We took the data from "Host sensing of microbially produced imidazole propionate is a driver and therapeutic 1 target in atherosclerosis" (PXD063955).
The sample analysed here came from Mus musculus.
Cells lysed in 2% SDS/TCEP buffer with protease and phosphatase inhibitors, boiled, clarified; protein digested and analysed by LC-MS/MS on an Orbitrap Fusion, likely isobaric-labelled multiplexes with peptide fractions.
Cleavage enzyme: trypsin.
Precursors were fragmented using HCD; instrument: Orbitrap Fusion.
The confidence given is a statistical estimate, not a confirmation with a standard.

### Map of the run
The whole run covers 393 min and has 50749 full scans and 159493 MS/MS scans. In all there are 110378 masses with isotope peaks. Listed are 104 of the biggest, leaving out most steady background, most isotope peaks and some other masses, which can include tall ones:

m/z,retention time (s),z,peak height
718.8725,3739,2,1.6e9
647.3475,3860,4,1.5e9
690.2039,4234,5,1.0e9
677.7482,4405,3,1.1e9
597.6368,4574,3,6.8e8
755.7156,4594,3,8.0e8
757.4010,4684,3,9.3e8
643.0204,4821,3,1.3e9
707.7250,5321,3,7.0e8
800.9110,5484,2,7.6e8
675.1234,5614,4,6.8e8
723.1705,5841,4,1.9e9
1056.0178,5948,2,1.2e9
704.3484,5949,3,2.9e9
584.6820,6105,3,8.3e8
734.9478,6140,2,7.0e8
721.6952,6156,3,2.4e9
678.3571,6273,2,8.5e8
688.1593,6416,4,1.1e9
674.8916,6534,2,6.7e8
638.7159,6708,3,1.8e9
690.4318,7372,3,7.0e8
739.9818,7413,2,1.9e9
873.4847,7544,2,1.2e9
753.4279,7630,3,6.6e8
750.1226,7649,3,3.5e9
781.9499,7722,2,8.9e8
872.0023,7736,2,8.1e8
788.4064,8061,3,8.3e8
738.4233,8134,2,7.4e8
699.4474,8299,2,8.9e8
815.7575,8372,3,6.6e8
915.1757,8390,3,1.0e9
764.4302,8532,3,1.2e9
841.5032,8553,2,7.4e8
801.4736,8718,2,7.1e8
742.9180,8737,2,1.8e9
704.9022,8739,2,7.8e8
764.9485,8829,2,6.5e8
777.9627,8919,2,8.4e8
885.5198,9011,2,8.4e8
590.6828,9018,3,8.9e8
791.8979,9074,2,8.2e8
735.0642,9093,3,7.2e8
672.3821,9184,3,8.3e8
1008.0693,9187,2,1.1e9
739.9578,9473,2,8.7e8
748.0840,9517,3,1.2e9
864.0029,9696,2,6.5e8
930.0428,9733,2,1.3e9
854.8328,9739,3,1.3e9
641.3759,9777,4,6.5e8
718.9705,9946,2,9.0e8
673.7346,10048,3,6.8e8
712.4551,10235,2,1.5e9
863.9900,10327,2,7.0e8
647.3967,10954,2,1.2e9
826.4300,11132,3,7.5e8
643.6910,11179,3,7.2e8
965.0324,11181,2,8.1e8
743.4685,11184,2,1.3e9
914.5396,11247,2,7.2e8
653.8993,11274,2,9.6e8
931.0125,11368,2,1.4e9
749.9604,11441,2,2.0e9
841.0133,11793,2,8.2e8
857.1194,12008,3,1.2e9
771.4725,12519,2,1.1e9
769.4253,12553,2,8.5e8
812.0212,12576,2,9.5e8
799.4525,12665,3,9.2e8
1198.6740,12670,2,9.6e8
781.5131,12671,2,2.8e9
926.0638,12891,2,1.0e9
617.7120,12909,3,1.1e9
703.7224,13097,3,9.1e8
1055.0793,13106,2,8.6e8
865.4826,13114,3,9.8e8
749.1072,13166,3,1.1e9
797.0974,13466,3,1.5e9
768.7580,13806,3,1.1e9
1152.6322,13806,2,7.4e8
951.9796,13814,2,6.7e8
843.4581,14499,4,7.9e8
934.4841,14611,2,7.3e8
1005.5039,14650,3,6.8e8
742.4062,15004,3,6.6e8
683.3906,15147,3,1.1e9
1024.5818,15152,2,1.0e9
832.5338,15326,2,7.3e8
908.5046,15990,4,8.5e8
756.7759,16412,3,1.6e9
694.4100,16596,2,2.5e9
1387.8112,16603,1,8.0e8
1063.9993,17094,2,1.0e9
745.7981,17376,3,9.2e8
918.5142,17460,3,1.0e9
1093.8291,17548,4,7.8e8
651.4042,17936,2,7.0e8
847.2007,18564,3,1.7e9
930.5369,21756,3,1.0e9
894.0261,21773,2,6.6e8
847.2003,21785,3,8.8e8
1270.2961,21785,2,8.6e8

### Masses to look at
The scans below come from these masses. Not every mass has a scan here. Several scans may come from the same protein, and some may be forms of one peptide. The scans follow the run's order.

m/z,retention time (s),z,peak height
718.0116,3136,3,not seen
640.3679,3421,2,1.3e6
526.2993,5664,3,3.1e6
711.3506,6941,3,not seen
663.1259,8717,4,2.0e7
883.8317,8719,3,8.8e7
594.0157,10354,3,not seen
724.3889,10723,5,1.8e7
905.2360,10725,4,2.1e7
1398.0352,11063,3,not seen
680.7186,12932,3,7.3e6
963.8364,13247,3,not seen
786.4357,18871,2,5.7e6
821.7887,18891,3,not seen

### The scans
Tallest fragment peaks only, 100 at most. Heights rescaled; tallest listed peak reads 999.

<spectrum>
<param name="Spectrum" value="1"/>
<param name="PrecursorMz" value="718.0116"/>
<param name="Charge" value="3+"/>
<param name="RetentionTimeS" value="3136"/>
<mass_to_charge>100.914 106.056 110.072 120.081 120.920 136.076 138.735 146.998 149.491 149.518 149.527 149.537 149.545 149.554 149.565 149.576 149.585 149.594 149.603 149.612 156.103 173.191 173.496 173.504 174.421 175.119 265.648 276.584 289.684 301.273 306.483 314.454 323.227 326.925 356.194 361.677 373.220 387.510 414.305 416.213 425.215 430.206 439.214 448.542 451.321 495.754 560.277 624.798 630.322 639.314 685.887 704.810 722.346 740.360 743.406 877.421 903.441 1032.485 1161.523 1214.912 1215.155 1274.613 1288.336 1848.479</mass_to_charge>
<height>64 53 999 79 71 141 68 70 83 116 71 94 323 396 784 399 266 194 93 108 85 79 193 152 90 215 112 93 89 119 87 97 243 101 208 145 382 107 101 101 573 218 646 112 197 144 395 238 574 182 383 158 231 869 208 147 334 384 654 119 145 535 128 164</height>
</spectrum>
Peaks accounted for: 110.072 is imm. H; 175.119 is y1; 356.194 is y3-NH3; 373.220 is y3; 430.206 is b5-H2O++; 439.214 is b5++; 495.754 is b6++; 560.277 is b7++; 624.798 is b8++; 630.322 is y6; 639.314 is b3; 704.810 is b9++; 722.346 is b4-H2O; 740.360 is b4; 743.406 is y7; 877.421 is b5; 903.441 is y8; 1032.485 is y9; 1161.523 is y10; 1274.613 is y11
Candidate peptides:
- (tmtpro)-SC(cam)STHLEEC(cam)LGAEPTR with an M+1 precursor [near certain, 99%]
Source protein: Lysine-rich nucleolar protein 1 (Knop1, Q9Z2Q2)

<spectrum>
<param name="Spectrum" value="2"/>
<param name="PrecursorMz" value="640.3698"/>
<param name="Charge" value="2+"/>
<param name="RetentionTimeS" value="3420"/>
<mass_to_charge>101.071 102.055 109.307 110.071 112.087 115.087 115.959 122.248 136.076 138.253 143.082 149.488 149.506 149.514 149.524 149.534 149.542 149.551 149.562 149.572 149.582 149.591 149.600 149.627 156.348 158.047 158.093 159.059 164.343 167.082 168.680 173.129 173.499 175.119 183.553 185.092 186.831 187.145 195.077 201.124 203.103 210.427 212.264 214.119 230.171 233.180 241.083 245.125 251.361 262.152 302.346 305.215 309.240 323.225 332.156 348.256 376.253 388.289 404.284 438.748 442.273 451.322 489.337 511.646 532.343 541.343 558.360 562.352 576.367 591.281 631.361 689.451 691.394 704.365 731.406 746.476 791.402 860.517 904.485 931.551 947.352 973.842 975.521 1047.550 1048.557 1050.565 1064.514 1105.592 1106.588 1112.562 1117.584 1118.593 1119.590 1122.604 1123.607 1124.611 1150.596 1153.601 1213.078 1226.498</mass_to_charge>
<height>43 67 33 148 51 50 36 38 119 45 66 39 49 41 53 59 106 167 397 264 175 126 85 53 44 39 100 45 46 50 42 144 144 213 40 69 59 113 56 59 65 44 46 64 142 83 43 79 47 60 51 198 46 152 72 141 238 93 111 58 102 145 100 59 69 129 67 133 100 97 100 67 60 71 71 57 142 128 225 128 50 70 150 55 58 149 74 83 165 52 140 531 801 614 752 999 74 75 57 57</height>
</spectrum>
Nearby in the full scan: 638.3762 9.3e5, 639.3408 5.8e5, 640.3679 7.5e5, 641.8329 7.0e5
Peaks accounted for: 112.087 is imm. R-NH3; 158.093 is y1-NH3; 175.119 is y1; 245.125 is y2-NH3; 262.152 is y2; 305.215 is intact tag; 332.156 is y3-NH3; 348.256 is a1; 376.253 is b1; 489.337 is b2; 558.360 is b3-H2O; 576.367 is b3; 591.281 is y7; 631.361 is parent-H2O++; 689.451 is b4; 704.365 is y8; 746.476 is b5; 791.402 is y9; 860.517 is b7; 904.485 is y10; 931.551 is b8
Candidate peptides:
- (tmtpro)-AISLGGGASSR [near certain, 99%]
Source protein: 3-hydroxy-3-methylglutaryl-coenzyme A reductase (Hmgcr, Q01237)

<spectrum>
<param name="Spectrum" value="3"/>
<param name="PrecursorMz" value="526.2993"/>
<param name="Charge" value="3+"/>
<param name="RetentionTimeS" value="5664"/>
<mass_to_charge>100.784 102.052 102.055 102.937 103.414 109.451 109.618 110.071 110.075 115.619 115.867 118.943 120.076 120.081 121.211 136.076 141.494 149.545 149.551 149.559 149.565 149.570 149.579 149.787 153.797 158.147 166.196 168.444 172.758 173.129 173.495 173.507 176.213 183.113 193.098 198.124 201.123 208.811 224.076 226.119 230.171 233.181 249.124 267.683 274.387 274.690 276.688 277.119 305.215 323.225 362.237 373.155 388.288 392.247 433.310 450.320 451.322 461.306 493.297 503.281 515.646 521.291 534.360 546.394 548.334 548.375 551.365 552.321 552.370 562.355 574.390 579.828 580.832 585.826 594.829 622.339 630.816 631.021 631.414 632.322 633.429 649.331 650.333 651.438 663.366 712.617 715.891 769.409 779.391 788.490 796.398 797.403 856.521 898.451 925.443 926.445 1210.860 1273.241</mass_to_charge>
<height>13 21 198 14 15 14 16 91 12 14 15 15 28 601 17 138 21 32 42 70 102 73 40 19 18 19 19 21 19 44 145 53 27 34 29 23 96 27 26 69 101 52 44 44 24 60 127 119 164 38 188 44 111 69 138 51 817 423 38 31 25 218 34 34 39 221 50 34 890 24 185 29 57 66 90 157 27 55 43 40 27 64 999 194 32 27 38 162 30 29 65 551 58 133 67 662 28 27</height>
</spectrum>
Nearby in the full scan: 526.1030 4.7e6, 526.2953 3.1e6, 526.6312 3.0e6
Peaks accounted for: 102.055 is imm. E; 120.081 is imm. F; 173.129 is internal VT-CO; 183.113 is internal VT-H2O; 201.123 is internal VT; 249.124 is internal EF-CO; 267.683 is y2-H2O++; 276.688 is y2++; 277.119 is internal EF; 305.215 is intact tag; 392.247 is b1; 433.310 is y1-H2O; 451.322 is y1; 493.297 is a2; 503.281 is b2-H2O; 521.291 is b2; 534.360 is y2-H2O; 552.370 is y2; 622.339 is a3; 632.322 is b3-H2O; 633.429 is y3-H2O; 650.333 is b3; 651.438 is y3; 769.409 is a4; 779.391 is b4-H2O; 797.403 is b4; 898.451 is a5; 926.445 is b5
Candidate peptides:
- (tmtpro)-SEEFEVTK(tmtpro) [very likely, 90%]
Source protein: Myeloid-derived growth factor (Mydgf, Q9CPT4)

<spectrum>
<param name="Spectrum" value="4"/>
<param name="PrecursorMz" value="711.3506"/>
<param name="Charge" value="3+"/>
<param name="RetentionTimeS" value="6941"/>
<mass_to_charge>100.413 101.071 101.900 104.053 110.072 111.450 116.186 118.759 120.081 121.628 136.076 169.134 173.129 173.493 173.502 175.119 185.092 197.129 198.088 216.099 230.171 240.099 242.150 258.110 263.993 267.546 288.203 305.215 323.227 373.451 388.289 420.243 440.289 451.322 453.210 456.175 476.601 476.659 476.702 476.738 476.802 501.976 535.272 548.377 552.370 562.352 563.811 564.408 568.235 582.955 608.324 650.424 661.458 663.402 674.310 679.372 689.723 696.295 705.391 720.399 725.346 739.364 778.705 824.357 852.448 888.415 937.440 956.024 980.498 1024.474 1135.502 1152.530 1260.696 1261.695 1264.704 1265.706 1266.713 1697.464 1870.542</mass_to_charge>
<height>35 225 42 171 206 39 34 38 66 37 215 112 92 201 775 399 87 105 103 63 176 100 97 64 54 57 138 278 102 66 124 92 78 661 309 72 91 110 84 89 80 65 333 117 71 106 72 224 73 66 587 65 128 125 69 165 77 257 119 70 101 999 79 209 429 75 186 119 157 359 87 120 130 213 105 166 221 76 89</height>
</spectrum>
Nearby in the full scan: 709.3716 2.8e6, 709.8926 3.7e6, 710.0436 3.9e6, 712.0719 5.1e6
Peaks accounted for: 101.071 is imm. Q; 104.053 is imm. M; 136.076 is imm. Y; 175.119 is y1; 305.215 is intact tag; 453.210 is y3; 568.235 is y4; 608.324 is b3; 696.295 is y5; 739.364 is b4; 824.357 is y6; 852.448 is b5; 937.440 is y7; 980.498 is b6; 1024.474 is y8; 1135.502 is y9-NH3; 1152.530 is y9
Candidate peptides:
- (tmtpro)-SSEMLQQSLQQDYDR [very likely, 90%]
Source protein: Lysine-rich nucleolar protein 1 (Knop1, Q9Z2Q2)

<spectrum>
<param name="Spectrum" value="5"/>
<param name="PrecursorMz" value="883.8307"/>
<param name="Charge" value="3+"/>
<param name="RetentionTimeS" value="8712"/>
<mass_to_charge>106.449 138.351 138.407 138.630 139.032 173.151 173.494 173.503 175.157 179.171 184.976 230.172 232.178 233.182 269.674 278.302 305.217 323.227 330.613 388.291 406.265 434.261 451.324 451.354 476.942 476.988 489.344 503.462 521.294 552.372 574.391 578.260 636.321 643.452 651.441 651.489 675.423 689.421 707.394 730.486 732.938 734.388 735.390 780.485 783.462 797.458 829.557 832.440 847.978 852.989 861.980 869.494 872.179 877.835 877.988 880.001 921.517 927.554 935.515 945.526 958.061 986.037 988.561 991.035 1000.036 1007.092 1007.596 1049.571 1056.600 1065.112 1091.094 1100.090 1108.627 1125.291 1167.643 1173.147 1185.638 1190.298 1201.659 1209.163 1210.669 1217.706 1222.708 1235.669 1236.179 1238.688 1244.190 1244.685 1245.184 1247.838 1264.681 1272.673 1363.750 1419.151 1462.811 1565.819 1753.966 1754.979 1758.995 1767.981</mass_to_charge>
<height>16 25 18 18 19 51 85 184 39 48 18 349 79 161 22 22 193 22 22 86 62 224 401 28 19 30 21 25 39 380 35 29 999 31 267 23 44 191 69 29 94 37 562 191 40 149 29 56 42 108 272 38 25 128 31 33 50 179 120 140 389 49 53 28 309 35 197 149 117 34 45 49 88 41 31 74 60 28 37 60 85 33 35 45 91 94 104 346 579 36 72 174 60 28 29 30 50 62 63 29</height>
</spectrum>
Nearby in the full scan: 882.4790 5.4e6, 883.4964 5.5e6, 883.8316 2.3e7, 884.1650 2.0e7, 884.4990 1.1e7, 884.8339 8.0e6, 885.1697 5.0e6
Compared with scan 3, this peptide measures about 1072.59 Da heavier. Shared peaks include that scan's y1, y2 and y3.
Peaks accounted for: 305.217 is intact tag; 406.265 is a1; 434.261 is b1; 451.324 is y1; 521.294 is b2; 552.372 is y2; 636.321 is b3; 643.452 is internal PLK(tmtpro); 651.441 is y3; 689.421 is b7++; 707.394 is a4; 730.486 is internal PLK(tmtpro)S; 732.938 is b8++; 735.390 is b4; 780.485 is y4; 797.458 is b9++; 832.440 is b5; 852.989 is y9++; 861.980 is b10++; 877.835 is parent-H2O+++; 927.554 is y5; 935.515 is b11++; 945.526 is b6; 958.061 is y11++; 991.035 is b12-H2O++; 1000.036 is b12++; 1007.596 is y12++; 1049.571 is b13++; 1056.600 is y6; 1065.112 is y13++; 1091.094 is b14-H2O++; 1100.090 is b14++; 1108.627 is y14++; 1185.638 is y7; 1272.673 is y8
Candidate peptides:
- (tmtpro)-ESDVPLK(tmtpro)SEEFEVTK(tmtpro) [near certain, 99%]
Source protein: Myeloid-derived growth factor (Mydgf, Q9CPT4)

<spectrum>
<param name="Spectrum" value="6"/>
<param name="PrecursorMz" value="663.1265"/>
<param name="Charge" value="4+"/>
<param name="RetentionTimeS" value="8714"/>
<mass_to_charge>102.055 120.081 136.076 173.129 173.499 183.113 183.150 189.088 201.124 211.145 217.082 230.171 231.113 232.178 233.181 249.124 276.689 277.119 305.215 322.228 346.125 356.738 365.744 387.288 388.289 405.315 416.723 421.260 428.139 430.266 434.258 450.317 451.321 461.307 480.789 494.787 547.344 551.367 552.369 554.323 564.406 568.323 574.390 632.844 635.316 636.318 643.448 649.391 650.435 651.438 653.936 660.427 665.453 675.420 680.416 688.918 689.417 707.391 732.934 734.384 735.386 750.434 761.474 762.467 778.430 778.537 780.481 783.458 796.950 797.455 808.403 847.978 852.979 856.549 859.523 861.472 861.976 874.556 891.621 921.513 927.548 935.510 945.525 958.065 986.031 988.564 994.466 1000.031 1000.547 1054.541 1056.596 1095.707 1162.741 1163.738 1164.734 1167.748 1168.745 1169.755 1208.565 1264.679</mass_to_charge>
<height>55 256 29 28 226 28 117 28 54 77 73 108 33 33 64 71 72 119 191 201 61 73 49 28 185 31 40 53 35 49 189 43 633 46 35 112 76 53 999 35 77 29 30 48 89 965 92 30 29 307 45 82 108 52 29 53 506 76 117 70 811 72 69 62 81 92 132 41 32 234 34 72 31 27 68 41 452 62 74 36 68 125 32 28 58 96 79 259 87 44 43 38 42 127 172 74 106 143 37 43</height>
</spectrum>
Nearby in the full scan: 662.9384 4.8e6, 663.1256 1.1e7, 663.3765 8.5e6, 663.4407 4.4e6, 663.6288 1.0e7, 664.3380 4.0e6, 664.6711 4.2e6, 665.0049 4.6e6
Same neutral mass as scan 5, in a different charge state and at about the same time. Recurring here: that scan's b12++, y1, y2, y3, y4, y5, y6 and y11++.
Peaks accounted for: 102.055 is imm. E; 120.081 is imm. F; 173.129 is internal VT-CO; 183.113 is internal VT-H2O; 183.150 is internal PL-CO; 189.088 is internal SE-CO; 201.124 is internal VT; 211.145 is internal PL; 217.082 is internal SE; 249.124 is internal EF-CO; 276.689 is y2++; 277.119 is internal EF; 305.215 is intact tag; 346.125 is internal SEE; 434.258 is b1; 451.321 is y1; 552.369 is y2; 636.318 is b3; 643.448 is internal PLK(tmtpro); 651.438 is y3; 680.416 is b7-H2O++; 689.417 is b7++; 707.391 is a4; 732.934 is b8++; 735.386 is b4; 762.467 is y4-H2O; 778.430 is internal K(tmtpro)SEE; 780.481 is y4; 797.455 is b9++; 859.523 is internal PLK(tmtpro)SE; 861.976 is b10++; 927.548 is y5; 935.510 is b11++; 945.525 is b6; 958.065 is y11++; 988.564 is internal PLK(tmtpro)SEE; 1000.031 is b12++; 1056.596 is y6
Candidate peptides:
- (tmtpro)-ESDVPLK(tmtpro)SEEFEVTK(tmtpro) [near certain, 99%]
Source protein: Myeloid-derived growth factor (Mydgf, Q9CPT4)
Further peaks fit a co-eluting peptide: (tmtpro)-ETTGDGEVDLLTK(tmtpro)/3 at m/z 662.70, with 665.453 is y3; 778.537 is y4; 808.403 is b5; 994.466 is b7; 1208.565 is b9

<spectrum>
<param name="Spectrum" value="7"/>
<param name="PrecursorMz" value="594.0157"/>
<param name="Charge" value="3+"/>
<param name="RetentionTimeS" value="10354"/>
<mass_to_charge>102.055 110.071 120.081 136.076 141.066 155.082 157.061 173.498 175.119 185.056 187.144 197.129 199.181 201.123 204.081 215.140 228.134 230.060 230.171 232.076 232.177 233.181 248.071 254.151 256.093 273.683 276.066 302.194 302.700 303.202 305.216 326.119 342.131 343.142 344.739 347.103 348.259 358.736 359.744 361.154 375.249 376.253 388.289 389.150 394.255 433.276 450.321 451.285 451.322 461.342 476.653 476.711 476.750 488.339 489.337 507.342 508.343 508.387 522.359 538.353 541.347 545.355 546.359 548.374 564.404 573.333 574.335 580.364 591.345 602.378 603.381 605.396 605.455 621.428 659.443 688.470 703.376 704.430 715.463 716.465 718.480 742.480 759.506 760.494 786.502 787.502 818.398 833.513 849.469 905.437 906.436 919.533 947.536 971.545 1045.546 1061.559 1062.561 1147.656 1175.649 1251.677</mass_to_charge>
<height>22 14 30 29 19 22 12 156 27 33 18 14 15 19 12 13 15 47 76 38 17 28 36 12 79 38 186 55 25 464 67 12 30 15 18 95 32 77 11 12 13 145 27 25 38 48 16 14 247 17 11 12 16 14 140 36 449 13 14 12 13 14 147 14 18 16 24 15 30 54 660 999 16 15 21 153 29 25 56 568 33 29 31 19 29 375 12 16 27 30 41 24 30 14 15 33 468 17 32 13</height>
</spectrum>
Peaks accounted for: 155.082 is internal PG; 204.081 is internal AC(cam)-CO; 228.134 is internal LGG; 232.076 is internal AC(cam); 248.071 is internal C(cam)D-CO; 276.066 is internal C(cam)D; 303.202 is y3++; 305.216 is intact tag; 347.103 is internal AC(cam)D; 348.259 is a1; 359.744 is y4++; 376.253 is b1; 389.150 is internal C(cam)DL; 451.322 is y1; 461.342 is a2; 489.337 is b2; 508.343 is y2; 546.359 is b3; 603.381 is b4; 605.396 is y3; 688.470 is a5; 716.465 is b5; 718.480 is y4; 759.506 is a6; 787.502 is b6; 833.513 is y5; 919.533 is a7; 947.536 is b7; 1062.561 is b8; 1147.656 is a9; 1175.649 is b9
Candidate peptides:
- (tmtpro)-ALGGLAC(cam)DLPGK(tmtpro) [near certain, 99%]
Source protein: Mesothelin (Msln, Q61468)

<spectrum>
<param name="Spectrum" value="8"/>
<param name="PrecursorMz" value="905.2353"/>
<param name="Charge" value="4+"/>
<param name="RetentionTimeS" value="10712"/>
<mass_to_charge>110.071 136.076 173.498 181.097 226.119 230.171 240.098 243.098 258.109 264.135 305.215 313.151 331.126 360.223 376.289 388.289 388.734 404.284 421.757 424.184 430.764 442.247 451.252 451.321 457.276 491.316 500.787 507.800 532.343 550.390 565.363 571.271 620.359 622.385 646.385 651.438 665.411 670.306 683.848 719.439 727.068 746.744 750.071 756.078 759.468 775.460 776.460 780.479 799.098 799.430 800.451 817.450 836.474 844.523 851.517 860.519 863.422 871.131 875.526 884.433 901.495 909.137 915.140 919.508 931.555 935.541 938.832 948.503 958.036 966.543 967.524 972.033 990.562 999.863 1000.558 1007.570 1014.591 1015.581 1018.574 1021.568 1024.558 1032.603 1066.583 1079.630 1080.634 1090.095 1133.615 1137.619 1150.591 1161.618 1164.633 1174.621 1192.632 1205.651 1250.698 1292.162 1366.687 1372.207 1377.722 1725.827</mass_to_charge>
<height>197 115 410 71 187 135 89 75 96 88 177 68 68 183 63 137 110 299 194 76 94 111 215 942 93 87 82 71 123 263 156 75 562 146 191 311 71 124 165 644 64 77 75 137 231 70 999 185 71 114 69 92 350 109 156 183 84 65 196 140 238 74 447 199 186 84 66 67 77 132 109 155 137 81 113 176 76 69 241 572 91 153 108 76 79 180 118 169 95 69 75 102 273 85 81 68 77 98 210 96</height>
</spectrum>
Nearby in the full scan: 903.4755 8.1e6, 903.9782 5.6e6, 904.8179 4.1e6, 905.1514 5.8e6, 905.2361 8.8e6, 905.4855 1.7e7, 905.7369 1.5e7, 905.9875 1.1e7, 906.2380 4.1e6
Peaks accounted for: 110.071 is imm. H; 305.215 is intact tag; 331.126 is internal SQD; 360.223 is y4++; 376.289 is a1; 388.734 is y5++; 404.284 is b1; 451.321 is y1; 491.316 is b2; 565.363 is y2; 620.359 is b3; 622.385 is y3; 719.439 is y4; 727.068 is b18+++; 756.078 is b19+++; 776.460 is y5; 800.451 is b5-H2O; 875.526 is y6; 901.495 is b6-H2O; 915.140 is b23+++; 919.508 is b6; 972.033 is b16++; 990.562 is y7; 1000.558 is b7-H2O; 1018.574 is b7; 1021.568 is b17++; 1090.095 is b18++; 1133.615 is b19++; 1205.651 is y9; 1292.162 is y22-NH3++; 1372.207 is b23++; 1377.722 is b10
Candidate peptides:
- (tmtpro)-VSEPTTVPFDVRPGGVVHSFSQDVGPGNK(tmtpro) [near certain, 99%]
Source protein: Myeloid-derived growth factor (Mydgf, Q9CPT4)

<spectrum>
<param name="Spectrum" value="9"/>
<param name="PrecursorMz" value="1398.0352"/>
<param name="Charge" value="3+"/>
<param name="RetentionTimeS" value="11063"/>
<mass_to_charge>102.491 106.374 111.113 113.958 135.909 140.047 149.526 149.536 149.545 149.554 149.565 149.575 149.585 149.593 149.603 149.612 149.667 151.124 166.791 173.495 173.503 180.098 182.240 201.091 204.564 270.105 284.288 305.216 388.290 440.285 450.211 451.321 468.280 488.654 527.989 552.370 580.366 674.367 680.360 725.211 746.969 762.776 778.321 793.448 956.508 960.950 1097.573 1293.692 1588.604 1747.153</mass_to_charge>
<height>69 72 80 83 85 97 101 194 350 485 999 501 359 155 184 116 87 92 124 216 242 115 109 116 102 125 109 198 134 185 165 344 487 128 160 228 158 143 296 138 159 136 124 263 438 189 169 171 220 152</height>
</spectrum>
Peaks accounted for: 305.216 is intact tag; 440.285 is a1; 451.321 is y1; 468.280 is b1; 552.370 is y2; 680.360 is b3; 793.448 is b4; 956.508 is b5; 1097.573 is y7; 1293.692 is y9
Candidate peptides:
- (tmtpro)-YPDLYPQDEEEEEEAK(tmtpro)PVEPVEETADTK(tmtpro) [very likely, 90%]
Source protein: Mitochondrial intermembrane space import and assembly protein 40 (Chchd4, Q8VEA4)

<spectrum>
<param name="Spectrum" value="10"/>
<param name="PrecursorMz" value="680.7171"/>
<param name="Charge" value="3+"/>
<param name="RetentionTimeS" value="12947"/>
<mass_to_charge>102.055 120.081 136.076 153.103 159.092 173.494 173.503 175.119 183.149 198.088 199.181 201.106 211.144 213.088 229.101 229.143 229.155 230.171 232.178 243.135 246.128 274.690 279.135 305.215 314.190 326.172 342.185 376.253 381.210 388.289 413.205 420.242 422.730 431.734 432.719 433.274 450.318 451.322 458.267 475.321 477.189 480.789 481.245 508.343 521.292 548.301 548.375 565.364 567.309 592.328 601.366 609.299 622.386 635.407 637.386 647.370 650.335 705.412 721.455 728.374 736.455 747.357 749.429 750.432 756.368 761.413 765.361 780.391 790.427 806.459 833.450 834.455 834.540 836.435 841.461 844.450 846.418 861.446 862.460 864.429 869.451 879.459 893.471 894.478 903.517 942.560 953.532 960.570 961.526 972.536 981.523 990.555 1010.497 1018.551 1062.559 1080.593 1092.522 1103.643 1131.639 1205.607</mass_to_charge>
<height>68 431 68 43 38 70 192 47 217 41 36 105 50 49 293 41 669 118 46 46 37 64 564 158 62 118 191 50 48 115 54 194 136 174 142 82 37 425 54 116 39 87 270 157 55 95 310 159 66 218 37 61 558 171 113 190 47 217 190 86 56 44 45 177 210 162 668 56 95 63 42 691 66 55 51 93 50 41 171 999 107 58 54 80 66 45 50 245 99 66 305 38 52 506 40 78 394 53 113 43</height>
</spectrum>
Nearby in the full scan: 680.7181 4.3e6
Peaks accounted for: 102.055 is imm. E; 120.081 is imm. F; 274.690 is y2++; 305.215 is intact tag; 326.172 is internal PID; 413.205 is internal PIDS; 451.322 is y1; 480.789 is y6++; 521.292 is b2; 548.375 is y2; 592.328 is b3; 635.407 is y3; 705.412 is b4; 750.432 is y4; 806.459 is a5; 834.455 is b5; 942.560 is y6-H2O; 953.532 is a6; 960.570 is y6; 981.523 is b6; 1080.593 is b7
Candidate peptides:
- (tmtpro)-SEALEFVPIDSPK(tmtpro) [very likely, 90%]
Source protein: Lysine-rich nucleolar protein 1 (Knop1, Q9Z2Q2)
Further peaks fit a co-eluting peptide: (tmtpro)-DTEDVPMILVGNK(tmtpro)/3 at m/z 680.38, with 565.364 is y2; 622.386 is y3; 650.335 is b3; 721.455 is y4; 765.361 is b4; 834.540 is y5; 864.429 is b5; 1092.522 is b7; 1205.607 is b8

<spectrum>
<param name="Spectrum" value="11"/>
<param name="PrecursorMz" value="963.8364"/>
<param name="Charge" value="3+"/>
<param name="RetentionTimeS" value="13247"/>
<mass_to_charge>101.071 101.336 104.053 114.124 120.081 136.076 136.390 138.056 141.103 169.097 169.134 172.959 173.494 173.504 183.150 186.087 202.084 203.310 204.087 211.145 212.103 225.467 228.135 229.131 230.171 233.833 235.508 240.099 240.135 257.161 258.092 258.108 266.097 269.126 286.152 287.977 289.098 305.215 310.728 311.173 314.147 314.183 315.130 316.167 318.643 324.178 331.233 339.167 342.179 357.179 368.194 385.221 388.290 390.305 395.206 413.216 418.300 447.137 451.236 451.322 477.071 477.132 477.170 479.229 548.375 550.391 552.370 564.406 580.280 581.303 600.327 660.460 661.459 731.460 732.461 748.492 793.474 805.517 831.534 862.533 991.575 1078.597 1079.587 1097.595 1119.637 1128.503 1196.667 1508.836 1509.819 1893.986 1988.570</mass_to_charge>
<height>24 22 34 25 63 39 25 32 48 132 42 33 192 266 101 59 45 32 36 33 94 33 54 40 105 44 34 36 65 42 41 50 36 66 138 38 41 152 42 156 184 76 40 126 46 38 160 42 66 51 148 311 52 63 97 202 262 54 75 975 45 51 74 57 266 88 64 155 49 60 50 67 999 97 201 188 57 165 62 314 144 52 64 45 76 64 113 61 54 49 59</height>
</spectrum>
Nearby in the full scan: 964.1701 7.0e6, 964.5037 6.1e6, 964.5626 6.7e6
Peaks accounted for: 101.071 is a2; 120.081 is imm. F; 136.076 is imm. Y; 141.103 is internal PA-CO; 169.097 is internal PA; 183.150 is internal PI-CO; 186.087 is b3; 202.084 is internal GGS; 211.145 is internal PI; 228.135 is internal VQ; 240.099 is internal QE-H2O; 258.108 is internal QE; 286.152 is a5; 305.215 is intact tag; 314.147 is b5; 315.130 is internal QEG; 316.167 is internal PAF; 331.233 is y3++; 339.167 is internal VQE-H2O; 357.179 is internal VQE; 385.221 is a6; 395.206 is b6-H2O; 413.216 is b6; 451.322 is y1; 479.229 is internal PAFY; 564.406 is y2; 580.280 is internal PAFYT; 581.303 is b8; 661.459 is y3; 731.460 is y4-NH3; 748.492 is y4; 805.517 is y5; 862.533 is y6; 991.575 is y7; 1119.637 is y8
Candidate peptides:
- AGGAGVPAFYTSTGYGTLVQEGGSPIK(tmtpro) [very likely, 90%]
Source protein: Succinyl-CoA:3-ketoacid coenzyme A transferase 1, mitochondrial (Oxct1, Q9D0K2)

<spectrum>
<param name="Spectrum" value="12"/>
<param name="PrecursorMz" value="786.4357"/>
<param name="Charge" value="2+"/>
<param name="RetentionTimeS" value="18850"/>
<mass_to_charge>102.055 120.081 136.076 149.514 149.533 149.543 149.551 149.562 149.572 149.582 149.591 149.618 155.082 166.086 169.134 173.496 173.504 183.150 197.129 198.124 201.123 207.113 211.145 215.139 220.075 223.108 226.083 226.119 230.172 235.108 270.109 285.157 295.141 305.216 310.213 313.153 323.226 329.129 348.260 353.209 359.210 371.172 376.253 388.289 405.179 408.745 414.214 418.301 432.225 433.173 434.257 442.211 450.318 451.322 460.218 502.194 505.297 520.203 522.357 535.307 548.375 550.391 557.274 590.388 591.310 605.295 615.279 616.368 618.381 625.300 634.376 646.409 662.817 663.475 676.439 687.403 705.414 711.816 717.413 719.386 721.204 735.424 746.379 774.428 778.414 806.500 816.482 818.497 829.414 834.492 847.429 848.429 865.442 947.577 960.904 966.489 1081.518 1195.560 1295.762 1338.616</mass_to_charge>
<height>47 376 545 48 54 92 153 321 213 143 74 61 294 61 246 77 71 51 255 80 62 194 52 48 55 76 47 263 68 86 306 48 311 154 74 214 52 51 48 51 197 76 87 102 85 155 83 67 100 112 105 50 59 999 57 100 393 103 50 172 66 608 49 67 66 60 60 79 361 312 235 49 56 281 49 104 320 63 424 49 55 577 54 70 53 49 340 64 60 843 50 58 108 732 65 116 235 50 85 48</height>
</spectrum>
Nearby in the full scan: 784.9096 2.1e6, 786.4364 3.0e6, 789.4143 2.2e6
Peaks accounted for: 102.055 is imm. E; 120.081 is imm. F; 166.086 is y1; 226.119 is internal PGA; 305.216 is intact tag; 310.213 is internal VLP; 313.153 is y2; 434.257 is b1; 460.218 is internal PGASF; 535.307 is b2; 616.368 is b3-H2O; 625.300 is y6; 634.376 is b3; 717.413 is b4-H2O; 735.424 is b4; 806.500 is a5; 816.482 is b5-H2O; 834.492 is b5; 947.577 is b6
Candidate peptides:
- (tmtpro)-ETVTVLPGASFF [near certain, 99%]
Source protein: Succinyl-CoA:3-ketoacid coenzyme A transferase 1, mitochondrial (Oxct1, Q9D0K2)

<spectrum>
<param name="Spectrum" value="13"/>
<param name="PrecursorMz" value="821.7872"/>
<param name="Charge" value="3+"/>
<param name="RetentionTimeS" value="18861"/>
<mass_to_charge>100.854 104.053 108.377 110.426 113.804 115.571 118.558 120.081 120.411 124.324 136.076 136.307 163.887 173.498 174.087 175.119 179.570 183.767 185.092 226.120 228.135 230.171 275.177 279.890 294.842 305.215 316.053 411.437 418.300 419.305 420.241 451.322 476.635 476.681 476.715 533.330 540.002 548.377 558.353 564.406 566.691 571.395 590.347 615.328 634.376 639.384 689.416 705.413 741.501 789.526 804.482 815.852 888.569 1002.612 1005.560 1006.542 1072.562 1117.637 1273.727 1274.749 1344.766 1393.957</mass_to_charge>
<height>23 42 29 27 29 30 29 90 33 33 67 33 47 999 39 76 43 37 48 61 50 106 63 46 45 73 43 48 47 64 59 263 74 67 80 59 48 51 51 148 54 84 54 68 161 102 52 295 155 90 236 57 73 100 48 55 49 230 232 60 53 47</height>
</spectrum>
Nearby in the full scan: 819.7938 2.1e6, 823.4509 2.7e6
Peaks accounted for: 120.081 is imm. F; 175.119 is y1; 228.135 is internal AGV; 305.215 is intact tag; 420.241 is b1; 533.330 is b2; 571.395 is y5; 634.376 is b3; 705.413 is b4; 741.501 is y7; 804.482 is b5; 888.569 is y8; 1002.612 is y9; 1005.560 is b7; 1117.637 is y10; 1273.727 is y12; 1344.766 is y13
Candidate peptides:
- (tmtpro)-DLTAVSNNAGVDNFGLGLLLR [near certain, 99%]
Source protein: Succinyl-CoA:3-ketoacid coenzyme A transferase 1, mitochondrial (Oxct1, Q9D0K2)

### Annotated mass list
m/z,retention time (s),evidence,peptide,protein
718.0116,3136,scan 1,(tmtpro)-SC(cam)STHLEEC(cam)LGAEPTR with an M+1 precursor,Knop1
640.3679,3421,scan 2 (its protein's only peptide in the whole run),(tmtpro)-AISLGGGASSR,Hmgcr (rests on one peptide)
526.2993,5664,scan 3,(tmtpro)-SEEFEVTK(tmtpro),Mydgf
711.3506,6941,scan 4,(tmtpro)-SSEMLQQSLQQDYDR,Knop1
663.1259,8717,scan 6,(tmtpro)-ESDVPLK(tmtpro)SEEFEVTK(tmtpro),Mydgf
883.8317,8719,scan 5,(tmtpro)-ESDVPLK(tmtpro)SEEFEVTK(tmtpro),Mydgf
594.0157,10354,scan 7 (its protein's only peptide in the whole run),(tmtpro)-ALGGLAC(cam)DLPGK(tmtpro),Msln (rests on one peptide)
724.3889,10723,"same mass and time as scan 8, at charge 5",(tmtpro)-VSEPTTVPFDVRPGGVVHSFSQDVGPGNK(tmtpro),Mydgf
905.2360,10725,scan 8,(tmtpro)-VSEPTTVPFDVRPGGVVHSFSQDVGPGNK(tmtpro),Mydgf
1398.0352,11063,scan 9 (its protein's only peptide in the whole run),(tmtpro)-YPDLYPQDEEEEEEAK(tmtpro)PVEPVEETADTK(tmtpro),Chchd4 (rests on one peptide)
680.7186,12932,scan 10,(tmtpro)-SEALEFVPIDSPK(tmtpro),Knop1
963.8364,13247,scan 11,AGGAGVPAFYTSTGYGTLVQEGGSPIK(tmtpro),Oxct1
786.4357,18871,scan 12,(tmtpro)-ETVTVLPGASFF,Oxct1
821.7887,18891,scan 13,(tmtpro)-DLTAVSNNAGVDNFGLGLLLR,Oxct1

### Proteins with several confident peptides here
- Scans 1, 4 and 10: 3 peptides of Lysine-rich nucleolar protein 1 (Knop1, Q9Z2Q2). These scans cover residues 81-96, 251-263 and 428-442 of its 478 residues.
- Scans 3, 5, 6 and 8: 3 peptides of Myeloid-derived growth factor (Mydgf, Q9CPT4). These scans cover residues 25-53 and 124-138 of its 166 residues.
- Scans 11, 12 and 13: 3 peptides of Succinyl-CoA:3-ketoacid coenzyme A transferase 1, mitochondrial (Oxct1, Q9D0K2). These scans cover residues 84-104, 147-173 and 369-380 of its 520 residues.